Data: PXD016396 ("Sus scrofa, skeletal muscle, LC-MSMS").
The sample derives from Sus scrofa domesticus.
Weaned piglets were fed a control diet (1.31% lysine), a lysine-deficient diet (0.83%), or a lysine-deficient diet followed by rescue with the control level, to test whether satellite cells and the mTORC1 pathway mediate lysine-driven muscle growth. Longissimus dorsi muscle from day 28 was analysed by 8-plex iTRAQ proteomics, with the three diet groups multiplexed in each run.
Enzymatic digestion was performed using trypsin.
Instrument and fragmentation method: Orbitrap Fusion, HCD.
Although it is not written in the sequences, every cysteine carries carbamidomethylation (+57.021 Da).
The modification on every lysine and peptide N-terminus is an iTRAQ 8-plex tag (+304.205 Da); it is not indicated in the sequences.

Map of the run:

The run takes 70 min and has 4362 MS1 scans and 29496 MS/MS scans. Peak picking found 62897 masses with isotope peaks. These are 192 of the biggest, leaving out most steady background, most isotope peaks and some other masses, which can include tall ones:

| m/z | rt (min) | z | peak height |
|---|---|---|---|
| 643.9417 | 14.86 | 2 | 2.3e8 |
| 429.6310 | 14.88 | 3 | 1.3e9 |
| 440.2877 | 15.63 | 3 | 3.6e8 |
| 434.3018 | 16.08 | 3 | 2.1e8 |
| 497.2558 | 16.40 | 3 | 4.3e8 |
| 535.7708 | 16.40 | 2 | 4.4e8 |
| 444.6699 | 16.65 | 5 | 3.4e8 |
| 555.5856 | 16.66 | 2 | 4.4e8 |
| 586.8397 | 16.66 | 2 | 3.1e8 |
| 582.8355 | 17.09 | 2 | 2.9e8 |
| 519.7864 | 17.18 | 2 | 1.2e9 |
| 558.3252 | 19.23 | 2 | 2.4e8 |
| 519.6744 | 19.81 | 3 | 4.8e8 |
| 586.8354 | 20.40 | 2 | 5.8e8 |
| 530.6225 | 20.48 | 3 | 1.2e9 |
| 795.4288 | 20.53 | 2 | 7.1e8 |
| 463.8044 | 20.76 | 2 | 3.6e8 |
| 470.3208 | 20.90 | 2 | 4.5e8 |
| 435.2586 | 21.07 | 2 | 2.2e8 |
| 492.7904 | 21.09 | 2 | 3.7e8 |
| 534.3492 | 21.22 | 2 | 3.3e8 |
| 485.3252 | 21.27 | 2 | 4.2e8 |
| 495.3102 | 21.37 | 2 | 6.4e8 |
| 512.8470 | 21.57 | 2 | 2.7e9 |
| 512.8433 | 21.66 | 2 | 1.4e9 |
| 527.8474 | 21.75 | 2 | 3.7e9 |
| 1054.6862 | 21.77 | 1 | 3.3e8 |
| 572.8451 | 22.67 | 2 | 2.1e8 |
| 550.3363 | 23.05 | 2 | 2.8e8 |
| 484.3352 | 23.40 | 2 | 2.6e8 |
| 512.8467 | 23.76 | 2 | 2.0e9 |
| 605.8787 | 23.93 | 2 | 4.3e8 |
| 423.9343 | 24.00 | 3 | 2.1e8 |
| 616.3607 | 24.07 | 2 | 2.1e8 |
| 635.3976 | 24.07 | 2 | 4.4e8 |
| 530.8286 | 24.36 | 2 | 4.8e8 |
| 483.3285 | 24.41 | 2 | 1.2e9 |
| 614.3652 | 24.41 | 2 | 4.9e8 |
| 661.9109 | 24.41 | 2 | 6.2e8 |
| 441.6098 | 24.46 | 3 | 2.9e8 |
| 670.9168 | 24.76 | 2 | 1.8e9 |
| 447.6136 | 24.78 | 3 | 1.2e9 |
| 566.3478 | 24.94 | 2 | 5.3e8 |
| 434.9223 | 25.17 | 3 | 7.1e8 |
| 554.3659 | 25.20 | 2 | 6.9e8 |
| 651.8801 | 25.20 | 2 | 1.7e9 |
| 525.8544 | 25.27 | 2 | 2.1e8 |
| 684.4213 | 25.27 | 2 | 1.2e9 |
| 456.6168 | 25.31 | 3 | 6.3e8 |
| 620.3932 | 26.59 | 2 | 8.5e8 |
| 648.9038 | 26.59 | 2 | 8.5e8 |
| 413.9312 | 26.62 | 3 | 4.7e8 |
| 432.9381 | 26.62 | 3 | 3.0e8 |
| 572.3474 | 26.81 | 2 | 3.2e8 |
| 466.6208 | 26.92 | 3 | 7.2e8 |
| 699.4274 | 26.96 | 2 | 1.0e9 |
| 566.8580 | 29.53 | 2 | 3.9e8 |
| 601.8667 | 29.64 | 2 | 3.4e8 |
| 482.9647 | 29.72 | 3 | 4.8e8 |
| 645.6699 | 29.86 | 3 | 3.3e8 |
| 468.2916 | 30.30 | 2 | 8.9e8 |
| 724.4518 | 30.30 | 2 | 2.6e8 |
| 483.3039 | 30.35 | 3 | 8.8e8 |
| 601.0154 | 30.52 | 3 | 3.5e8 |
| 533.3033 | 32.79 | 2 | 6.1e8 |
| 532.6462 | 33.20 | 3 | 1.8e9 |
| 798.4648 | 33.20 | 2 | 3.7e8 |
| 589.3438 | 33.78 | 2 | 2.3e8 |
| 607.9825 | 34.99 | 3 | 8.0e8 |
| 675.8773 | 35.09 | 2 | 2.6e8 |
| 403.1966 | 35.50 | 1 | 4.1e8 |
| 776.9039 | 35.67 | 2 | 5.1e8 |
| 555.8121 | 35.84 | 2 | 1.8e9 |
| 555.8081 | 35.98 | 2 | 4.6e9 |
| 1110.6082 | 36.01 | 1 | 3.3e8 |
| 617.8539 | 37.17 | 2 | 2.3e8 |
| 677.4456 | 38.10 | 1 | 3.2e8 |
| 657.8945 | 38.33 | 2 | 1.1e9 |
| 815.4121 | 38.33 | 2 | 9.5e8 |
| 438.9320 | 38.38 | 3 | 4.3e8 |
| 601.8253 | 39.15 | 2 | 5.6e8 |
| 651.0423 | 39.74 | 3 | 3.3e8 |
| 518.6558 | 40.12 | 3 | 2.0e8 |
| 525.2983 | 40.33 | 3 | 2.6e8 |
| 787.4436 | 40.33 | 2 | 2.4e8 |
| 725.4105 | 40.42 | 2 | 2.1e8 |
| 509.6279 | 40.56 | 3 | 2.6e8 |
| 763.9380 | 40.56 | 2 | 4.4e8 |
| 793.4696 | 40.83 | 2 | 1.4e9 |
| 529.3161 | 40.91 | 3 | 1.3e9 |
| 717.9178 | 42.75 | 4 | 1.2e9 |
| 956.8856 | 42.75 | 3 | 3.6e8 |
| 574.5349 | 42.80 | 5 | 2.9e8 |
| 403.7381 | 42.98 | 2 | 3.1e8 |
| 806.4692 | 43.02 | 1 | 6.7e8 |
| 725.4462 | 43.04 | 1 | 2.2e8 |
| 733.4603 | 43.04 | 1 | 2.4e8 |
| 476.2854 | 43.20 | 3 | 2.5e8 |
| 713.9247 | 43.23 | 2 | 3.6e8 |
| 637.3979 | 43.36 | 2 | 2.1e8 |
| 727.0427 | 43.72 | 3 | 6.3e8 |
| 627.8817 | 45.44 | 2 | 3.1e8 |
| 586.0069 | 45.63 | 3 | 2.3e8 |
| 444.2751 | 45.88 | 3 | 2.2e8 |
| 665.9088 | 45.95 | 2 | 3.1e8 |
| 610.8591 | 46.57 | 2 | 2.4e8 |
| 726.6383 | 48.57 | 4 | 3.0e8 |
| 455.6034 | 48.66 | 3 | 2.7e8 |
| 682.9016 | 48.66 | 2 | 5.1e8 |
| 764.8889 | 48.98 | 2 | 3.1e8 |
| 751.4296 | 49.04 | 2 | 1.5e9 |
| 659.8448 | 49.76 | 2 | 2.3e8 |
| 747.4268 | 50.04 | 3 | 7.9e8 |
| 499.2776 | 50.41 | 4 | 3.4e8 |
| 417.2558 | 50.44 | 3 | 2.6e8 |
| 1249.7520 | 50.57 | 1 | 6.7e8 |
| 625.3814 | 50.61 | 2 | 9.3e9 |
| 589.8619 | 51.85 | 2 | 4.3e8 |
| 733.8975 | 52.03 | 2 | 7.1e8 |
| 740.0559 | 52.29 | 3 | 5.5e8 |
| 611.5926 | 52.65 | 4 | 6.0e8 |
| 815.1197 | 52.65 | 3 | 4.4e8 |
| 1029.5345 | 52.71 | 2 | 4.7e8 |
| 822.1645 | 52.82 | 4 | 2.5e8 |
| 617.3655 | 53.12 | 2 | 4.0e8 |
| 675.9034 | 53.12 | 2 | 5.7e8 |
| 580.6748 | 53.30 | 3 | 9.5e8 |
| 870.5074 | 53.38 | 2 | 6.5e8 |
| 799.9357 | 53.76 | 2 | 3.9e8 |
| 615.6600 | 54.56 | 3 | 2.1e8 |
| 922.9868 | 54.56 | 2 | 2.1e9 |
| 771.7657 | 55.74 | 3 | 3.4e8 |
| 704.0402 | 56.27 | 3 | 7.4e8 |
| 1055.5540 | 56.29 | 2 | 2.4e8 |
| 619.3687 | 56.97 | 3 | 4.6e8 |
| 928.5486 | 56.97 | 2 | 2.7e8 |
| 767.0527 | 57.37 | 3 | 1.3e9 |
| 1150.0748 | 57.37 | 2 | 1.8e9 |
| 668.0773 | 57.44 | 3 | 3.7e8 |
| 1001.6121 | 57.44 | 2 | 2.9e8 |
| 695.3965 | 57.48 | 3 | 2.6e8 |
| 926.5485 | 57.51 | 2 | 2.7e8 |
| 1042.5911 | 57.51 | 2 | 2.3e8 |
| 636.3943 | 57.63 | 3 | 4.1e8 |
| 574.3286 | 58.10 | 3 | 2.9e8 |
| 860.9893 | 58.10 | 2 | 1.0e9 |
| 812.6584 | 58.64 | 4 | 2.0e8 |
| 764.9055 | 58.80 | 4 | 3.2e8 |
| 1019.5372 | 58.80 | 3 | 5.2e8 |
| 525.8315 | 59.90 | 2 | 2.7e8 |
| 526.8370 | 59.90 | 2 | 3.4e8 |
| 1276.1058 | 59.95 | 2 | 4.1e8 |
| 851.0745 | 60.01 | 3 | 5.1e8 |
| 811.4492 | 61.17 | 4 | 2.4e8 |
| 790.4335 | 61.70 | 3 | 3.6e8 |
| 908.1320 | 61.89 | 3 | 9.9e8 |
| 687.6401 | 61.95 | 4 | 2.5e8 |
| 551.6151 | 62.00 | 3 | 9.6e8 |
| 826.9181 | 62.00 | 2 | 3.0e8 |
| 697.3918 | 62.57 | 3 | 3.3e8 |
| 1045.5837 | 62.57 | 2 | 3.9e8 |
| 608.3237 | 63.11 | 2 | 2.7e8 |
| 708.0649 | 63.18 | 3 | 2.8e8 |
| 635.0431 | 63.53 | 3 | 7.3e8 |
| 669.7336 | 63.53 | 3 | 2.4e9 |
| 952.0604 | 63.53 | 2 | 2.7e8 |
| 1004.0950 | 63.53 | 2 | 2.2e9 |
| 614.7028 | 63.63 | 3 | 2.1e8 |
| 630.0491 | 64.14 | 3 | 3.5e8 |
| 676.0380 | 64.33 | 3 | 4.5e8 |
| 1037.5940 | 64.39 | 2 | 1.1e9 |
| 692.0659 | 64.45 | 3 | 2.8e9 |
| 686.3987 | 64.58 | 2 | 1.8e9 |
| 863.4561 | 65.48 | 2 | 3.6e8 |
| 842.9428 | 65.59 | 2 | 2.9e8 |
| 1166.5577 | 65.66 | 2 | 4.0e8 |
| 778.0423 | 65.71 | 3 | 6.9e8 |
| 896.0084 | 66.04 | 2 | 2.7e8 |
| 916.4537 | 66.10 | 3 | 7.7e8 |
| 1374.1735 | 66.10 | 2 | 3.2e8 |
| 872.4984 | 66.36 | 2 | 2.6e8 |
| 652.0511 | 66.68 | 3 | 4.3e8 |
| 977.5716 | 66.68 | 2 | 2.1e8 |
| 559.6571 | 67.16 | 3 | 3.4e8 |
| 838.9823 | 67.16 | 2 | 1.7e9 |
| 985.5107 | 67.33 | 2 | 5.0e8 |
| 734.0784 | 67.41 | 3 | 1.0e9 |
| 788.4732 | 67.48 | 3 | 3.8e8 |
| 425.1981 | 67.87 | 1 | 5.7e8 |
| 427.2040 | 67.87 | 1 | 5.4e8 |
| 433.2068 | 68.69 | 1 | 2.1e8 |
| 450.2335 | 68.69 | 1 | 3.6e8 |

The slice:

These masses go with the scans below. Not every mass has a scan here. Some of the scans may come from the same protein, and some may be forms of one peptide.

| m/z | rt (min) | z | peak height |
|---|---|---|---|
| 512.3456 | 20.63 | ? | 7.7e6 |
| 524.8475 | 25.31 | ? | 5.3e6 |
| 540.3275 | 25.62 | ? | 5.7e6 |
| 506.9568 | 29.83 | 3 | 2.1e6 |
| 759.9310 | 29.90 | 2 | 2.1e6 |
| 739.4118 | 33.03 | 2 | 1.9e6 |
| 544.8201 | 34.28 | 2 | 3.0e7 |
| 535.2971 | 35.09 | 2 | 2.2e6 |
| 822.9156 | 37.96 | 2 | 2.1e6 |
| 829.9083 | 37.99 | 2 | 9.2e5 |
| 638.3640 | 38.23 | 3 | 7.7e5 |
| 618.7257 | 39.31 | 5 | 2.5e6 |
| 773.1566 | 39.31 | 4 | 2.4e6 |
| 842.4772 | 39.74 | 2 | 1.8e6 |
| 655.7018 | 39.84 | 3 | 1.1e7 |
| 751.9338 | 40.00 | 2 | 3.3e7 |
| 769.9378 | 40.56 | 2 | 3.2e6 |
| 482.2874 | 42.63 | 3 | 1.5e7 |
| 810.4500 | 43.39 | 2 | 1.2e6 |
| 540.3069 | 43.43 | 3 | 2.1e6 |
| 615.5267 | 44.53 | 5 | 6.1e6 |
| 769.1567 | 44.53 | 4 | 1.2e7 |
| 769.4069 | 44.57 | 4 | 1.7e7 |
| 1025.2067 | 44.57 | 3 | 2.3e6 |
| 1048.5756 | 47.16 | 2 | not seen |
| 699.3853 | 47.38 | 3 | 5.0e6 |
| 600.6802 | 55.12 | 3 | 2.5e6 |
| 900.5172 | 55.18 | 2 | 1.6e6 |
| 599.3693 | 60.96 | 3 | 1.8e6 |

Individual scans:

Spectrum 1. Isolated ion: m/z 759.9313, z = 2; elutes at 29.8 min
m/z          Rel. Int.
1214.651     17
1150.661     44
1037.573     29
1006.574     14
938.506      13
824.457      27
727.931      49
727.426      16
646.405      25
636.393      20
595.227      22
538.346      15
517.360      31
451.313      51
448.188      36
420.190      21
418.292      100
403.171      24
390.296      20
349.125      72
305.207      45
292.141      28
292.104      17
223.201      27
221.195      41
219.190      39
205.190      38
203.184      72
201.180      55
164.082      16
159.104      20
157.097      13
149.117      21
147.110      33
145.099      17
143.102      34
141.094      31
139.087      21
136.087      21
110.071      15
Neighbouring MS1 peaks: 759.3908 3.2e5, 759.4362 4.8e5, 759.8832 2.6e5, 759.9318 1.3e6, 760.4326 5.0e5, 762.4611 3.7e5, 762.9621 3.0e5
What it could be:
1) IVEM(ox)STSK (0.99)
Interpreted peaks: b1 at 418.292 | y1 at 451.313 | precursor-CH4SO²⁺ at 727.931 | tag ion at 305.207 | b2 at 517.360 | y7-CH4SO at 1037.573 | b3 at 646.405 | a1 at 390.296 | y2 at 538.346 | y6-CH4SO at 938.506

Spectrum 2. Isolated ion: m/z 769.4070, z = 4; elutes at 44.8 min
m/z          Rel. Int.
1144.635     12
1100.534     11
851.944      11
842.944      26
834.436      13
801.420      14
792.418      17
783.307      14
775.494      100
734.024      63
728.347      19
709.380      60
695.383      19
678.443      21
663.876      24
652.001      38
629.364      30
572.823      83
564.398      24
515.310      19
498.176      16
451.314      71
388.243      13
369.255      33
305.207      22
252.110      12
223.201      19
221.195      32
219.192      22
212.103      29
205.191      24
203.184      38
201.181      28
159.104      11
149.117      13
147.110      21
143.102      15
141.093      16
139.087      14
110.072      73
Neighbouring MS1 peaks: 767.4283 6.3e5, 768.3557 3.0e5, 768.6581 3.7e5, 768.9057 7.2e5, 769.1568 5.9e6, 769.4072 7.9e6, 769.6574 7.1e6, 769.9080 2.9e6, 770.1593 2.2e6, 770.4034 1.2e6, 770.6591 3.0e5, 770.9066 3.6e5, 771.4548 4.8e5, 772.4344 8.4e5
What it could be:
1) KYEDICPSTHNMDVPNIK selected as M+1 (0.95)
Interpreted peaks: y4 at 775.494 | b4²⁺ at 572.823 | Imm-H at 110.072 | y1 at 451.314 | b13³⁺ at 734.024 | b6²⁺ at 709.380 | b11³⁺ at 652.001 | b1²⁺ at 369.255 | b5²⁺ at 629.364 | internal PN at 212.103 | b9-H2O²⁺ at 842.944 | y2 at 564.398 | y3 at 678.443 | b3²⁺ at 515.310 | b8-H2O²⁺ at 792.418 | internal HNMD at 498.176 | b8²⁺ at 801.420 | b4 at 1144.635 | internal HN at 252.110 | b13²⁺ at 1100.534 | b9²⁺ at 851.944

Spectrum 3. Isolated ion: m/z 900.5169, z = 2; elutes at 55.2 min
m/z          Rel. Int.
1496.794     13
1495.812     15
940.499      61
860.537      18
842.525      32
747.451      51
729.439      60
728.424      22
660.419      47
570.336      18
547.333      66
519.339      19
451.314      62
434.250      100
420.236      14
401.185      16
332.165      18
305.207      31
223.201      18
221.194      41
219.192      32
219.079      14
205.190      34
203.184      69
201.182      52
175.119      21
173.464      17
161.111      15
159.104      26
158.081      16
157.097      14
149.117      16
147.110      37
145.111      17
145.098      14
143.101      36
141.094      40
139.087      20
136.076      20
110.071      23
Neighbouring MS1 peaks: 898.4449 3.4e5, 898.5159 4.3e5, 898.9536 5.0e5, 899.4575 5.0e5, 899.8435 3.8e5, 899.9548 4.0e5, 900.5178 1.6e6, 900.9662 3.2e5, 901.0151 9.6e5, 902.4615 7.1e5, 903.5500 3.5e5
What it could be:
1) ELLSIPDNYK (0.99)
Interpreted peaks: b1 at 434.250 | b2 at 547.333 | y1 at 451.314 | y5 at 940.499 | b4-H2O at 729.439 | b4 at 747.451 | b3 at 660.419 | b5-H2O at 842.525 | y3 at 728.424 | Imm-Y at 136.076 | a2 at 519.339 | b5 at 860.537

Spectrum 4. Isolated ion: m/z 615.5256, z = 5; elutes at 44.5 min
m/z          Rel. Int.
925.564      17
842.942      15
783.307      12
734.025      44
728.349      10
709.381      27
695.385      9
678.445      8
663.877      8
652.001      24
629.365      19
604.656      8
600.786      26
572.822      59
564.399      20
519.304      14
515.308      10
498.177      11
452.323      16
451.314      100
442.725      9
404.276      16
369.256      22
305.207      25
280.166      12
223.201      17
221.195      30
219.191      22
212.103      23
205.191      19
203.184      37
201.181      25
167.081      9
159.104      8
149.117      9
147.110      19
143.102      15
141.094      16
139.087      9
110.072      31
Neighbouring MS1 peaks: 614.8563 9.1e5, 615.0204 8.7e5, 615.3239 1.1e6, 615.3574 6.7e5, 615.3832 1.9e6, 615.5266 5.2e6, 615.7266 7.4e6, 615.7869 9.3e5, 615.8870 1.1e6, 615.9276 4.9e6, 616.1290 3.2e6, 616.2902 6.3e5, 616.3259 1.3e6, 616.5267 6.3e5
What it could be:
1) KYEDICPSTHNMDVPNIK (0.99)
Interpreted peaks: y1 at 451.314 | b4²⁺ at 572.822 | b13³⁺ at 734.025 | Imm-H at 110.072 | b6²⁺ at 709.381 | b11³⁺ at 652.001 | internal PN at 212.103 | b1²⁺ at 369.256 | y2 at 564.399 | b5²⁺ at 629.365 | b9-H2O²⁺ at 842.942 | internal HNMD at 498.177 | b3²⁺ at 515.308 | y3 at 678.445

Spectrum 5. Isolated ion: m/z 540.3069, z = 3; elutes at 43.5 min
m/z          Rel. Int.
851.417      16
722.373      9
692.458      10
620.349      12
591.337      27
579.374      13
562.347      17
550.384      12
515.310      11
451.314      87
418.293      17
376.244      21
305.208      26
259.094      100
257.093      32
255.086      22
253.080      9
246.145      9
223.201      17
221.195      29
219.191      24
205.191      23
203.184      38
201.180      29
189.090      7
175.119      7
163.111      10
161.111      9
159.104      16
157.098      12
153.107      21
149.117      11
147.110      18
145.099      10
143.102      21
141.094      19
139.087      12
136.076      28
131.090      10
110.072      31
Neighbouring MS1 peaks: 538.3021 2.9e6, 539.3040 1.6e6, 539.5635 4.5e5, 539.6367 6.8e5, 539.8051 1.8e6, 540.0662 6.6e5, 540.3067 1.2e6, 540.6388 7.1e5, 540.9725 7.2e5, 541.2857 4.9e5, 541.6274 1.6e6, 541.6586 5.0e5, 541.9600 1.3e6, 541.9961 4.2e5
What it could be:
1) ATNMEFAVK (0.99)
Interpreted peaks: y1 at 451.314 | b3 at 591.337 | tag ion at 305.208 | b1 at 376.244 | b5 at 851.417 | y2 at 550.384 | b4 at 722.373

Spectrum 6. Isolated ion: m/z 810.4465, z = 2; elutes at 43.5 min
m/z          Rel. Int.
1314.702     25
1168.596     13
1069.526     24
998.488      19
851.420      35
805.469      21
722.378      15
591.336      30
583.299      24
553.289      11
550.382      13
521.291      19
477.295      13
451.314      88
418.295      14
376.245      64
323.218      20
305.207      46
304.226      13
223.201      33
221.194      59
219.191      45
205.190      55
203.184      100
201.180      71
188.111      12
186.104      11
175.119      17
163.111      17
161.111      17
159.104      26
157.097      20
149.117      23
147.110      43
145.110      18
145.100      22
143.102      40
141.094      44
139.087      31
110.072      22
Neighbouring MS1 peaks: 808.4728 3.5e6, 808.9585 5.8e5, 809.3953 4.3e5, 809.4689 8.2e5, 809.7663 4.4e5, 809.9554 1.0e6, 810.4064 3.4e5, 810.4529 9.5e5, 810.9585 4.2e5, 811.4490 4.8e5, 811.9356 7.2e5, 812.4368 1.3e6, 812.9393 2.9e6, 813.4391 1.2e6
What it could be:
1) ATNMEFAVK selected as M+1 (0.90)
Interpreted peaks: y1 at 451.314 | b1 at 376.245 | b5 at 851.420 | b3 at 591.336 | b7 at 1069.526 | b6 at 998.488 | b4 at 722.378 | b8 at 1168.596 | y2 at 550.382 | b2 at 477.295

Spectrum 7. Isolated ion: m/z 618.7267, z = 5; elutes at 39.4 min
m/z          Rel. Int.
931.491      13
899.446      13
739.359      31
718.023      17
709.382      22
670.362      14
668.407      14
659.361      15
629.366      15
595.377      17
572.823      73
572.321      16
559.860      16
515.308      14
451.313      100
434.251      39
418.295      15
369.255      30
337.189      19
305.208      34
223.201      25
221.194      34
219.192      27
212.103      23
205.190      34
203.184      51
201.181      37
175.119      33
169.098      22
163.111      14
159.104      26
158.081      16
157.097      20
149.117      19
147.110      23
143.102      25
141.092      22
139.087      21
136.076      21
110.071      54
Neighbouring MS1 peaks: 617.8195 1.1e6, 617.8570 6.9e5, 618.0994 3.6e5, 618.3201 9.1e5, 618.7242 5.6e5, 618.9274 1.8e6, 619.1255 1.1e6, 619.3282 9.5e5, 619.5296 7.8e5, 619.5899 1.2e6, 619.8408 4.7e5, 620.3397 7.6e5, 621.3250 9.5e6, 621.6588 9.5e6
Compared with scan 4, the neutral mass is about 16.01 Da heavier. Shared peaks include scan 4's b1²⁺, b3²⁺, b4²⁺, b5²⁺, b6²⁺ and y1. Shifted by that mass, divided by the ion's charge: that scan's b13³⁺ to 739.359.
What it could be:
1) KYEDICPSTHNM(ox)DVPNIK (0.90)
Interpreted peaks: y1 at 451.313 | b4²⁺ at 572.823 | Imm-H at 110.071 | b13³⁺ at 739.359 | b1²⁺ at 369.255 | b6²⁺ at 709.382 | Imm-Y at 136.076 | b5²⁺ at 629.366 | b3²⁺ at 515.308

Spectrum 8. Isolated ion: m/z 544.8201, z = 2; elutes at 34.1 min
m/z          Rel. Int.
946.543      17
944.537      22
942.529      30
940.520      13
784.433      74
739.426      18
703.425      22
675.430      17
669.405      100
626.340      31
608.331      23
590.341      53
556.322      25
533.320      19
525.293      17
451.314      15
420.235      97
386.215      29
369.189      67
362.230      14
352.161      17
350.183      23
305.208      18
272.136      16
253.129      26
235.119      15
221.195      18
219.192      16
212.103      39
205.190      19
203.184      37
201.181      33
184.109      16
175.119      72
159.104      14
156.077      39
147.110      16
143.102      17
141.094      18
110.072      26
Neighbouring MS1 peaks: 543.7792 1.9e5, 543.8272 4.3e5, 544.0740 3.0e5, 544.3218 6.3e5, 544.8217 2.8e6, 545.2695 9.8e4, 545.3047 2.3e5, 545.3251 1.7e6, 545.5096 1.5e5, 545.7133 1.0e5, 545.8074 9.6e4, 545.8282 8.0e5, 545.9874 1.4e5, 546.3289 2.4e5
What it could be:
1) DLGLPNR (0.95)
Interpreted peaks: y6 at 669.405 | b1 at 420.235 | y1 at 175.119 | y3-NH3 at 369.189 | b3 at 590.341 | internal PN at 212.103 | y3 at 386.215 | y5 at 556.322 | b4 at 703.425 | b2 at 533.320 | a4 at 675.430 | y2-NH3 at 272.136 | internal PN-CO at 184.109

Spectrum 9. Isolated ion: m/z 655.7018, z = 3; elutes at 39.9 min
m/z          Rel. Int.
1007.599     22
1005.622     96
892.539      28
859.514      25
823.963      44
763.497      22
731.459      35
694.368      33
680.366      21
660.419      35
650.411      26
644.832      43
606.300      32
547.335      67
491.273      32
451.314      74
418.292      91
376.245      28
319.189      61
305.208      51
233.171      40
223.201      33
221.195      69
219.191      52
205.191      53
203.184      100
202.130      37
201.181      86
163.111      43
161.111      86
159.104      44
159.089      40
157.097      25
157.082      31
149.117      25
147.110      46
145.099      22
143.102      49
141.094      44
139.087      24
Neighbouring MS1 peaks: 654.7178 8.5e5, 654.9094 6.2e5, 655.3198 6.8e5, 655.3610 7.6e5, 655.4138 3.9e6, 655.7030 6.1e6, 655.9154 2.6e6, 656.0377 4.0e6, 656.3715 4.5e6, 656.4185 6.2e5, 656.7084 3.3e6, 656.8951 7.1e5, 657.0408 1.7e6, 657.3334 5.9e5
What it could be: no peptide assigned

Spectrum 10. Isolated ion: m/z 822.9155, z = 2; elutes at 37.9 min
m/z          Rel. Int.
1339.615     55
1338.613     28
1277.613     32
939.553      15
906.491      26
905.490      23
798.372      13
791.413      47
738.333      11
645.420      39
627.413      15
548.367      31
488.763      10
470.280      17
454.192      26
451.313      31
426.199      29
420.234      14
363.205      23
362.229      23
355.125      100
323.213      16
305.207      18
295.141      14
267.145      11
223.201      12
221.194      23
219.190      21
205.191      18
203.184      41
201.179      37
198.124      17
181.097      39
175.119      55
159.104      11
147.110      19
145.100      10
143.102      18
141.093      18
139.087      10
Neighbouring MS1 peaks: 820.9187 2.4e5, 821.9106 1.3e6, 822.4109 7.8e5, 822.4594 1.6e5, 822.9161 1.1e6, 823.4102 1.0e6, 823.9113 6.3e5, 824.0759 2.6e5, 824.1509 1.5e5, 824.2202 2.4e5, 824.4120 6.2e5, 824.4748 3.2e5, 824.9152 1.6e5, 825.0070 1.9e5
What it could be:
1) GCTDNMTLTVAR selected as M+2 (0.55)
2) none of these (0.45)
Interpreted peaks: y1 at 175.119 | y8 13C at 906.491 | y8 at 905.490 | b1 at 362.229 | b4 at 738.333

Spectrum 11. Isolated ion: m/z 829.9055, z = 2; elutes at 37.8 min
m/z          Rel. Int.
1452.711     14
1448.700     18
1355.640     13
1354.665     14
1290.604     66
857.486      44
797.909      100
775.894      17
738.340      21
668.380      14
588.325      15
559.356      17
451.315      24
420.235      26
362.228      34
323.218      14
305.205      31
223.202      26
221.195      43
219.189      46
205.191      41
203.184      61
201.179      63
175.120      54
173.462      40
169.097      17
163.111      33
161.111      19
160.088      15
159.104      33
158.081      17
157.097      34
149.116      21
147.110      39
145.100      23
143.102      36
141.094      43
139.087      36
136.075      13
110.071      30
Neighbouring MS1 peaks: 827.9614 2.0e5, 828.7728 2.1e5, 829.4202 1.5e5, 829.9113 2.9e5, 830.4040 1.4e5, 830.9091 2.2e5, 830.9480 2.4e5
What it could be:
1) GCTDNM(ox)TLTVAR (0.90)
Interpreted peaks: precursor-CH4SO²⁺ at 797.909 | y1 at 175.120 | y8-CH4SO at 857.486 | b1 at 362.228 | b4 at 738.340 | y5 at 559.356

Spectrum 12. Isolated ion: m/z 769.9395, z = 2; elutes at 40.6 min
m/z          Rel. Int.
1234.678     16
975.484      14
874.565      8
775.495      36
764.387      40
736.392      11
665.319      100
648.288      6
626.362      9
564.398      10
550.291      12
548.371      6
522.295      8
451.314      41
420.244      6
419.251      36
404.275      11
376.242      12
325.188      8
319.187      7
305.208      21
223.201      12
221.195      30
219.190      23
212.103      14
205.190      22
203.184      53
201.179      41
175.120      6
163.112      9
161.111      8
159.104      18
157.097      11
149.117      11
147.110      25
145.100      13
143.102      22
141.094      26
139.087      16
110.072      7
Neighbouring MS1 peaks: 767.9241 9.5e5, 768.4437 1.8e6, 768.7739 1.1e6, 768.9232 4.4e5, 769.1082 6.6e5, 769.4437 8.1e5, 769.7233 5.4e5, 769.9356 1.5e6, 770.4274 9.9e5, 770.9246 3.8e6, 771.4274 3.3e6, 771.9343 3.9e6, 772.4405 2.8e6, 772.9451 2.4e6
What it could be:
1) NMDVPNIK (0.99)
Interpreted peaks: b3 at 665.319 | y1 at 451.314 | b4 at 764.387 | y4 at 775.495 | b1 at 419.251 | b6 at 975.484 | b2 at 550.291 | a4 at 736.392 | y2 at 564.398 | internal PNI at 325.188 | y5 at 874.565 | a2 at 522.295 | b3-NH3 at 648.288

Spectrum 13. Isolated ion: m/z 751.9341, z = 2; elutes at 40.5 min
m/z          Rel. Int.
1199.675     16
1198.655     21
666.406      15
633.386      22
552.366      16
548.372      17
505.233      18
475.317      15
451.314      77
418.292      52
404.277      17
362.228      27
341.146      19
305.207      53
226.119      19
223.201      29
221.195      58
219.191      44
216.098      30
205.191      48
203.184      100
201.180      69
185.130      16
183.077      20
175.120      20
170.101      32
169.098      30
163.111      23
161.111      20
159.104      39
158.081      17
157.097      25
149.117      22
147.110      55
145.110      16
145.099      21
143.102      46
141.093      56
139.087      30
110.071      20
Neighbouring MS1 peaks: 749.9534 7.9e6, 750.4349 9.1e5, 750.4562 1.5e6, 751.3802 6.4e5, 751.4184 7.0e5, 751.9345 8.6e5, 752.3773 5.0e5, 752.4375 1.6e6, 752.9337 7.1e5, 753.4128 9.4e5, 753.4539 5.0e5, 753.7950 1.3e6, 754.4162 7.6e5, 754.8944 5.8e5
What it could be:
1) IVEMSTSK (0.55)
2) GARGM(ox)GTTK (0.05)
3) none of these (0.40)
Different peptides fit this precursor.
Interpreted peaks under the best match: y1 at 451.314 | b1 at 418.292

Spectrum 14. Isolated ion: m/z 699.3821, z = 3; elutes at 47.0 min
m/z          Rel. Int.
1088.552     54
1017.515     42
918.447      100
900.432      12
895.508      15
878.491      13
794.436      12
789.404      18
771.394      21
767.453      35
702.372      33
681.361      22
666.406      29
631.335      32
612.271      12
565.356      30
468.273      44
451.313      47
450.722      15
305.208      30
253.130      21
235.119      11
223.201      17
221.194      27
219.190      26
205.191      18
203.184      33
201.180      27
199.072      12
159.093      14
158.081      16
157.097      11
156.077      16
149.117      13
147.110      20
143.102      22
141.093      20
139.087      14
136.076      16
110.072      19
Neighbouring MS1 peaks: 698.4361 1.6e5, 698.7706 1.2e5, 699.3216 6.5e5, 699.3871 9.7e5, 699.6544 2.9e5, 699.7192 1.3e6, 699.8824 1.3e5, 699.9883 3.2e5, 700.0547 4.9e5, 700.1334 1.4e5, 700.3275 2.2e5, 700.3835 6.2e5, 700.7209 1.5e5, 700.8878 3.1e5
What it could be:
1) YYASEVAIQTTNK (0.99)
Interpreted peaks: b5 at 918.447 | b7 at 1088.552 | y1 at 451.313 | b1 at 468.273 | b6 at 1017.515 | y4 at 767.453 | b3 at 702.372 | b2 at 631.335 | y2 at 565.356 | y3 at 666.406 | b4-H2O at 771.394 | b4 at 789.404 | Imm-Y at 136.076 | y5 at 895.508 | y5-NH3 at 878.491 | b5-H2O at 900.432

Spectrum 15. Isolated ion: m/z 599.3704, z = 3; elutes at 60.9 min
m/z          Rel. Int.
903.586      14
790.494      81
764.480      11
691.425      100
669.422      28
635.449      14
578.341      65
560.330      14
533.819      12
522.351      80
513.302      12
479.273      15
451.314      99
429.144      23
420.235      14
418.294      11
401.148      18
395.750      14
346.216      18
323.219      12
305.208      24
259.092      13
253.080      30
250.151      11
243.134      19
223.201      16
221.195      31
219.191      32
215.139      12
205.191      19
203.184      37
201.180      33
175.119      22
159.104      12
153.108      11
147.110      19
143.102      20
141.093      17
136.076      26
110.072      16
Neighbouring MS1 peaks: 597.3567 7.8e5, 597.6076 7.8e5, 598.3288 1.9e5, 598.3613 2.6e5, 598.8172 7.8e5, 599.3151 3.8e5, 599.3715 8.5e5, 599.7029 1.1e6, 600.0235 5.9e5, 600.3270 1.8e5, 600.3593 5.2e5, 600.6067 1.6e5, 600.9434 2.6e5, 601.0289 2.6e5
What it could be:
1) SSVLVIEELAK (0.99)
Interpreted peaks: b4 at 691.425 | y1 at 451.314 | b5 at 790.494 | y2 at 522.351 | b3 at 578.341 | internal IE at 243.134 | b2 at 479.273 | b6 at 903.586 | b3-H2O at 560.330 | internal EE at 259.092 | internal IE-CO at 215.139 | y4 at 764.480

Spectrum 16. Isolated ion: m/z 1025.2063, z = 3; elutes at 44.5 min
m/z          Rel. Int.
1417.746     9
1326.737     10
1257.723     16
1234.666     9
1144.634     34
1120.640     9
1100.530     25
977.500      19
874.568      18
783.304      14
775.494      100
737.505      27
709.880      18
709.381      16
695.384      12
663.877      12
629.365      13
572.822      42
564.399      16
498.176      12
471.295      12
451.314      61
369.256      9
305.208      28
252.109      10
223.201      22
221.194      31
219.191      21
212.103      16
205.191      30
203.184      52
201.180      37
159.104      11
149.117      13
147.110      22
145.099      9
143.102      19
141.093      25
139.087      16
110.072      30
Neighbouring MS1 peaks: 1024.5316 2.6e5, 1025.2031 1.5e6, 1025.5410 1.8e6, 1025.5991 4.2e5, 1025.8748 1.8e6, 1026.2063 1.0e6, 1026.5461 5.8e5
Same neutral mass as scan 4, at another charge and at about the same time. Shared peaks include scan 4's b1²⁺, b4²⁺, b5²⁺, b6²⁺, y1 and y2.
What it could be:
1) KYEDICPSTHNMDVPNIK (0.99)
Interpreted peaks: y4 at 775.494 | y1 at 451.314 | b4²⁺ at 572.822 | b4 at 1144.634 | Imm-H at 110.072 | b1 at 737.505 | b13²⁺ at 1100.530 | b11²⁺ at 977.500 | y5 at 874.568 | b6²⁺ 13C at 709.880 | b6²⁺ at 709.381 | internal PN at 212.103 | y2 at 564.399 | b5 at 1257.723 | b5²⁺ at 629.365 | internal HNMD at 498.176 | internal HN at 252.109 | y8 at 1234.666 | b6 at 1417.746 | b1²⁺ at 369.256 | y7 at 1120.640

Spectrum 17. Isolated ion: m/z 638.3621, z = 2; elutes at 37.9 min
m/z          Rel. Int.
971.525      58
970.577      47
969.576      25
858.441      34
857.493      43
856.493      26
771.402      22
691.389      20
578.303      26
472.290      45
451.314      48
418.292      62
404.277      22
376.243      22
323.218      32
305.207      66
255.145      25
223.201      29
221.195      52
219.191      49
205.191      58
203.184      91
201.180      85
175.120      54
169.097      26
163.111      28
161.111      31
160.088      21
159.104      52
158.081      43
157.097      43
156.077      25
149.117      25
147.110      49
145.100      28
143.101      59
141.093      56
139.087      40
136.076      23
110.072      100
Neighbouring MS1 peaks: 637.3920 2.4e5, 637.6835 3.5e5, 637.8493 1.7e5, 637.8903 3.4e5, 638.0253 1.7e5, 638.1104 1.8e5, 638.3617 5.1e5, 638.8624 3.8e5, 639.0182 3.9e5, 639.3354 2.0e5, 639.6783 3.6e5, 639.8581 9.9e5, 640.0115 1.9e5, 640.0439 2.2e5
What it could be:
1) LSPSDSLPR (0.75)
2) none of these (0.25)
Interpreted peaks: b1 at 418.292 | y1 at 175.120 | y4 at 472.290 | y8 at 858.441 | y2-NH3 at 255.145 | y7 at 771.402

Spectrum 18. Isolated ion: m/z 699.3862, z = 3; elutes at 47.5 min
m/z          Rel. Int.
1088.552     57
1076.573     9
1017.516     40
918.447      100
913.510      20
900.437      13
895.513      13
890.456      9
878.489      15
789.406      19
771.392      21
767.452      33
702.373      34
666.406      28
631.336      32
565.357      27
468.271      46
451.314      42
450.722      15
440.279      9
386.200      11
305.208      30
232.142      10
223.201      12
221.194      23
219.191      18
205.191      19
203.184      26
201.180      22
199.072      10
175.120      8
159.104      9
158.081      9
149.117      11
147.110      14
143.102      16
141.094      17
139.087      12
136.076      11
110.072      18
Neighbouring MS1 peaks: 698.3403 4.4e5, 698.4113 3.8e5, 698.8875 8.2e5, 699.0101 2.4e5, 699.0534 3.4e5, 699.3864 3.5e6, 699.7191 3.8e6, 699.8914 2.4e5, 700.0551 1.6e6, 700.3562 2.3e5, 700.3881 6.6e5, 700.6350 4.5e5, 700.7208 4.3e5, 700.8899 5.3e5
The same precursor as scan 14 and at about the same time. Recurring here: scan 14's b5, b6, b7, y1, y2, y3, y4 and y5.
What it could be:
1) YYASEVAIQTTNK (0.99)
Interpreted peaks: b5 at 918.447 | b7 at 1088.552 | b1 at 468.271 | y1 at 451.314 | b6 at 1017.516 | b3 at 702.373 | y4 at 767.452 | b2 at 631.336 | y3 at 666.406 | y2 at 565.357 | b4-H2O at 771.392 | b4 at 789.406 | y5-NH3 at 878.489 | b5-H2O at 900.437 | y5 at 895.513 | Imm-Y at 136.076 | a1 at 440.279 | a5 at 890.456

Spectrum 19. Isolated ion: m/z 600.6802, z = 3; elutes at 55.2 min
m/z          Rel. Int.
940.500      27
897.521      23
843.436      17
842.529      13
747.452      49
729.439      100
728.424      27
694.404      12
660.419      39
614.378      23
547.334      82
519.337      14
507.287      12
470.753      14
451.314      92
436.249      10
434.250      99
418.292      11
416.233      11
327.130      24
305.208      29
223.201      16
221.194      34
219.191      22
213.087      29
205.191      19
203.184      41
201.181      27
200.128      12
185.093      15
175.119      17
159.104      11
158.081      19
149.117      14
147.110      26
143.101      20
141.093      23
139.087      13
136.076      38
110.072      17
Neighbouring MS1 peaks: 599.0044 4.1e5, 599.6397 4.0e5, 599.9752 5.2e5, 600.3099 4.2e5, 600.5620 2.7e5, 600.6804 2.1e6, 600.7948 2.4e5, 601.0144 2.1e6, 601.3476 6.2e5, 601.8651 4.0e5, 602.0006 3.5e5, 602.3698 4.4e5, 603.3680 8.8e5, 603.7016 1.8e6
The same neutral mass as scan 3, at another charge and at about the same time. The peaks in common include that scan's b1, b2, b3, b4, y1, y3 and y5.
What it could be:
1) ELLSIPDNYK (0.99)
Interpreted peaks: b4-H2O at 729.439 | b1 at 434.250 | y1 at 451.314 | b2 at 547.334 | b4 at 747.452 | b3 at 660.419 | Imm-Y at 136.076 | internal PD at 213.087 | y5 at 940.500 | y3 at 728.424 | internal PDN at 327.130 | y2 at 614.378 | y4 at 843.436 | internal PD-CO at 185.093 | a2 at 519.337 | y5²⁺ at 470.753 | b5-H2O at 842.529

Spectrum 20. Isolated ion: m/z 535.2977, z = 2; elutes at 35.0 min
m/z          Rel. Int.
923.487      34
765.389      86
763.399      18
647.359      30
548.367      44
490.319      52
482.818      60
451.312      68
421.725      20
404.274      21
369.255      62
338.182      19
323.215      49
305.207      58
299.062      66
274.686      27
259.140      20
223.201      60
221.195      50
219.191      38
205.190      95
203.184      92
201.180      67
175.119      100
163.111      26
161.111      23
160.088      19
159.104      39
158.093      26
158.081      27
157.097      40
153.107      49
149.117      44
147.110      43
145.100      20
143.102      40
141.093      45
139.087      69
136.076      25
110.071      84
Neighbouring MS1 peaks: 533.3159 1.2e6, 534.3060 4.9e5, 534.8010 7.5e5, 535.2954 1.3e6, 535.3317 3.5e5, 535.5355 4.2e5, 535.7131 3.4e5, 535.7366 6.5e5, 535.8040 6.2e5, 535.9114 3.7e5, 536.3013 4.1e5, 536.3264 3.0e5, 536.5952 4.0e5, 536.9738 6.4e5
What it could be:
1) GGDLFTR (0.50)
2) none of these (0.50)
Interpreted peaks: y1 at 175.119 | b4 at 647.359 | y1-NH3 at 158.093 | y2-NH3 at 259.140

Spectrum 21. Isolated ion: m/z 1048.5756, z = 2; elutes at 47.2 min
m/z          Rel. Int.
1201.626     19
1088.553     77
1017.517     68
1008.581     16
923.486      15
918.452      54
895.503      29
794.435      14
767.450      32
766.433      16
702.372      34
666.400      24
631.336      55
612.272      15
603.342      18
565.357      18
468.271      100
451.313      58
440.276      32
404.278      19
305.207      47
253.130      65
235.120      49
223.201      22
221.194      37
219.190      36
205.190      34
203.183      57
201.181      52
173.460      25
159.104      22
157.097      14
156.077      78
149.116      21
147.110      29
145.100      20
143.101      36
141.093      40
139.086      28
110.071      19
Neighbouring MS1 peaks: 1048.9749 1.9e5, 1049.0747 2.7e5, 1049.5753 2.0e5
The same neutral mass as scan 18, at another charge and at about the same time. Recurring here: that scan's b5, b6, b7, y1, y2, y3, y4 and y5.
What it could be:
1) YYASEVAIQTTNK (0.99)
Interpreted peaks: b1 at 468.271 | b7 at 1088.553 | b6 at 1017.517 | y1 at 451.313 | b2 at 631.336 | b5 at 918.452 | b3 at 702.372 | a1 at 440.276 | y4 at 767.450 | y5 at 895.503 | y3 at 666.400 | b8 at 1201.626 | a2 at 603.342 | y2 at 565.357 | y6 at 1008.581

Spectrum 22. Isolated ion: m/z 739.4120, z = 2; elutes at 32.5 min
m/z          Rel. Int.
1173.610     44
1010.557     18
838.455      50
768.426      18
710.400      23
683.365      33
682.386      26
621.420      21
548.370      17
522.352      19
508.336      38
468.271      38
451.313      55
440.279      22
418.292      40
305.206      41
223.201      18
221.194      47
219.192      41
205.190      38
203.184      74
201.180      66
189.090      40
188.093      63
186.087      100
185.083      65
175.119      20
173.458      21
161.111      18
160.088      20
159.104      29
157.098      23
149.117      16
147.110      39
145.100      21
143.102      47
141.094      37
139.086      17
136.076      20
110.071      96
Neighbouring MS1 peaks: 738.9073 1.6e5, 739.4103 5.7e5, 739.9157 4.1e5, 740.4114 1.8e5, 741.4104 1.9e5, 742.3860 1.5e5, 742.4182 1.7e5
What it could be:
1) YSQICAK (0.99)
Interpreted peaks: y1 at 451.313 | b1 at 468.271 | b3 at 683.365 | y3 at 682.386 | a1 at 440.279 | Imm-Y at 136.076 | y2 at 522.352 | y6 at 1010.557

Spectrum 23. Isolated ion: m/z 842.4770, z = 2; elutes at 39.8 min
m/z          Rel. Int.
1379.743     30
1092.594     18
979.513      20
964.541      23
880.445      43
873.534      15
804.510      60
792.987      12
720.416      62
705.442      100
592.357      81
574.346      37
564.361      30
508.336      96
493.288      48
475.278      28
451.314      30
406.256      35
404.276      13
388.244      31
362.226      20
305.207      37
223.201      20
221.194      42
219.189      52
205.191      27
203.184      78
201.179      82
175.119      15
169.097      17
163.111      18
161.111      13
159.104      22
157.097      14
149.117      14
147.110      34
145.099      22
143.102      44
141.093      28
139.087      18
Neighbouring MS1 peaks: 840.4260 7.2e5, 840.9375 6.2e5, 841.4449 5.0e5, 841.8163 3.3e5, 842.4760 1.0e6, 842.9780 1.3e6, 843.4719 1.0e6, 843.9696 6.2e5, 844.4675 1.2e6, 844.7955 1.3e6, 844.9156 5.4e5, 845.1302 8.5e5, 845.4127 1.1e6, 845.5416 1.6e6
What it could be:
1) TSVLVCPDGK (0.99)
Interpreted peaks: b4 at 705.442 | y2 at 508.336 | b3 at 592.357 | y4 at 720.416 | b5 at 804.510 | b2 at 493.288 | y5 at 880.445 | b3-H2O at 574.346 | b1 at 406.256 | y1 at 451.314 | a3 at 564.361 | b2-H2O at 475.278 | b6 at 964.541 | y6 at 979.513 | y7 at 1092.594

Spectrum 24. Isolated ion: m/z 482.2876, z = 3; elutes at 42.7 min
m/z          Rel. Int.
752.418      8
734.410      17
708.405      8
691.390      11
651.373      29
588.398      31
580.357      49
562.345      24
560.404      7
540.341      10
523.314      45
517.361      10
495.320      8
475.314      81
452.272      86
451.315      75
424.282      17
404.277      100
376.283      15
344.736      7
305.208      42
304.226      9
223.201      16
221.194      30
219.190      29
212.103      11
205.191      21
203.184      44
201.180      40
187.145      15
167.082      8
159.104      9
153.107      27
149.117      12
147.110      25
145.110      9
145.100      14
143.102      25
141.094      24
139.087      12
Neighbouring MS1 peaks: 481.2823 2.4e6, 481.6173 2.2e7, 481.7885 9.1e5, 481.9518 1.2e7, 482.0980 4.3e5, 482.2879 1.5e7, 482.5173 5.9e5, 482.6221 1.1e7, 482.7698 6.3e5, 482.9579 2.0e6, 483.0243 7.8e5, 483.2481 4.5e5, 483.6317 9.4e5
What it could be:
1) FAQTLEK (0.99)
Interpreted peaks: y1 at 451.315 | y2 at 580.357 | b2 at 523.314 | tag ion at 305.208 | b3 at 651.373 | y2-H2O at 562.345 | b4-H2O at 734.410 | a1 at 424.282 | a2 at 495.320 | b4 at 752.418

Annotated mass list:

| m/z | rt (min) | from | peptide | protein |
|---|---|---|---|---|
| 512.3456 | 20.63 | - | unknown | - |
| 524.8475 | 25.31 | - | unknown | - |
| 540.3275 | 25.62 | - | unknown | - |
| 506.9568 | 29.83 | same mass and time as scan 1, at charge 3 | IVEM(ox)STSK | EIF5A |
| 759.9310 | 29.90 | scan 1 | IVEM(ox)STSK | EIF5A |
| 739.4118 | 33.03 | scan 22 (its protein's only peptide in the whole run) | YSQICAK | ATP synthase F1 subunit epsilon (A0A8D0X6E8) (rests on one peptide) |
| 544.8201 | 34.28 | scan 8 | DLGLPNR | IDH2 |
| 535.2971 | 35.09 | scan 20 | GGDLFTR (uncertain) | RPS6KA3, if the peptide is right |
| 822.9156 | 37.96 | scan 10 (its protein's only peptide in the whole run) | GCTDNMTLTVAR selected as M+2 (uncertain) | PDLIM1, if the peptide is right (rests on one peptide) |
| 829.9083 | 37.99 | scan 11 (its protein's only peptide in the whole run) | GCTDNM(ox)TLTVAR | PDLIM1 (rests on one peptide) |
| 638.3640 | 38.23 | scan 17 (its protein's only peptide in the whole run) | LSPSDSLPR (uncertain) | CNP, if the peptide is right (rests on one peptide) |
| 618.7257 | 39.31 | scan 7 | KYEDICPSTHNM(ox)DVPNIK | EIF5A |
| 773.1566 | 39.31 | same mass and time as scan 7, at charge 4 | KYEDICPSTHNM(ox)DVPNIK | EIF5A |
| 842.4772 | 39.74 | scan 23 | TSVLVCPDGK | IDH2 |
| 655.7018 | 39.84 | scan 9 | unknown | - |
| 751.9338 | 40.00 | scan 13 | IVEMSTSK (uncertain) | EIF5A, if the peptide is right |
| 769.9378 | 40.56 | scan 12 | NMDVPNIK | EIF5A |
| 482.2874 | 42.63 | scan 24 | FAQTLEK | IDH2 |
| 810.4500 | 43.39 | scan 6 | ATNMEFAVK selected as M+1 | RPS6KA3 |
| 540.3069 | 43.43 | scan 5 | ATNMEFAVK | RPS6KA3 |
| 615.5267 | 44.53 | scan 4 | KYEDICPSTHNMDVPNIK | EIF5A |
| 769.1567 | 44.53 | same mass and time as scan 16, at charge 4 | KYEDICPSTHNMDVPNIK | EIF5A |
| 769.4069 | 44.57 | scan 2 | KYEDICPSTHNMDVPNIK selected as M+1 | EIF5A |
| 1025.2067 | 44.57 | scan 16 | KYEDICPSTHNMDVPNIK | EIF5A |
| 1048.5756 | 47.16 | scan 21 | YYASEVAIQTTNK | ACADSB |
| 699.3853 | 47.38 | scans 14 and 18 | YYASEVAIQTTNK | ACADSB |
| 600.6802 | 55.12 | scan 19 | ELLSIPDNYK | PSAT1 |
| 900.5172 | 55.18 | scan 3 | ELLSIPDNYK | PSAT1 |
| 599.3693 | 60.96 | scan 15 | SSVLVIEELAK | ACADSB |

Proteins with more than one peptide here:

- Scans 1, 2, 4, 7, 12 and 16: 3 peptides of Eukaryotic translation initiation factor 5A (EIF5A, A0A4X1UY91). These scans cover residues 40-47 and 68-85 of its 311 residues. Scan 13 may belong here too.
- Scans 8, 23 and 24: 3 peptides of Isocitrate dehydrogenase [NADP], mitochondrial (IDH2, P33198). These scans cover residues 52-58, 300-309 and 363-369 of its 421 residues.
- Scans 14, 15, 18 and 21: 2 peptides of Short/branched chain specific acyl-CoA dehydrogenase, mitochondrial (ACADSB, A0A4X1SF08). These scans cover residues 160-170 and 412-424 of its 472 residues.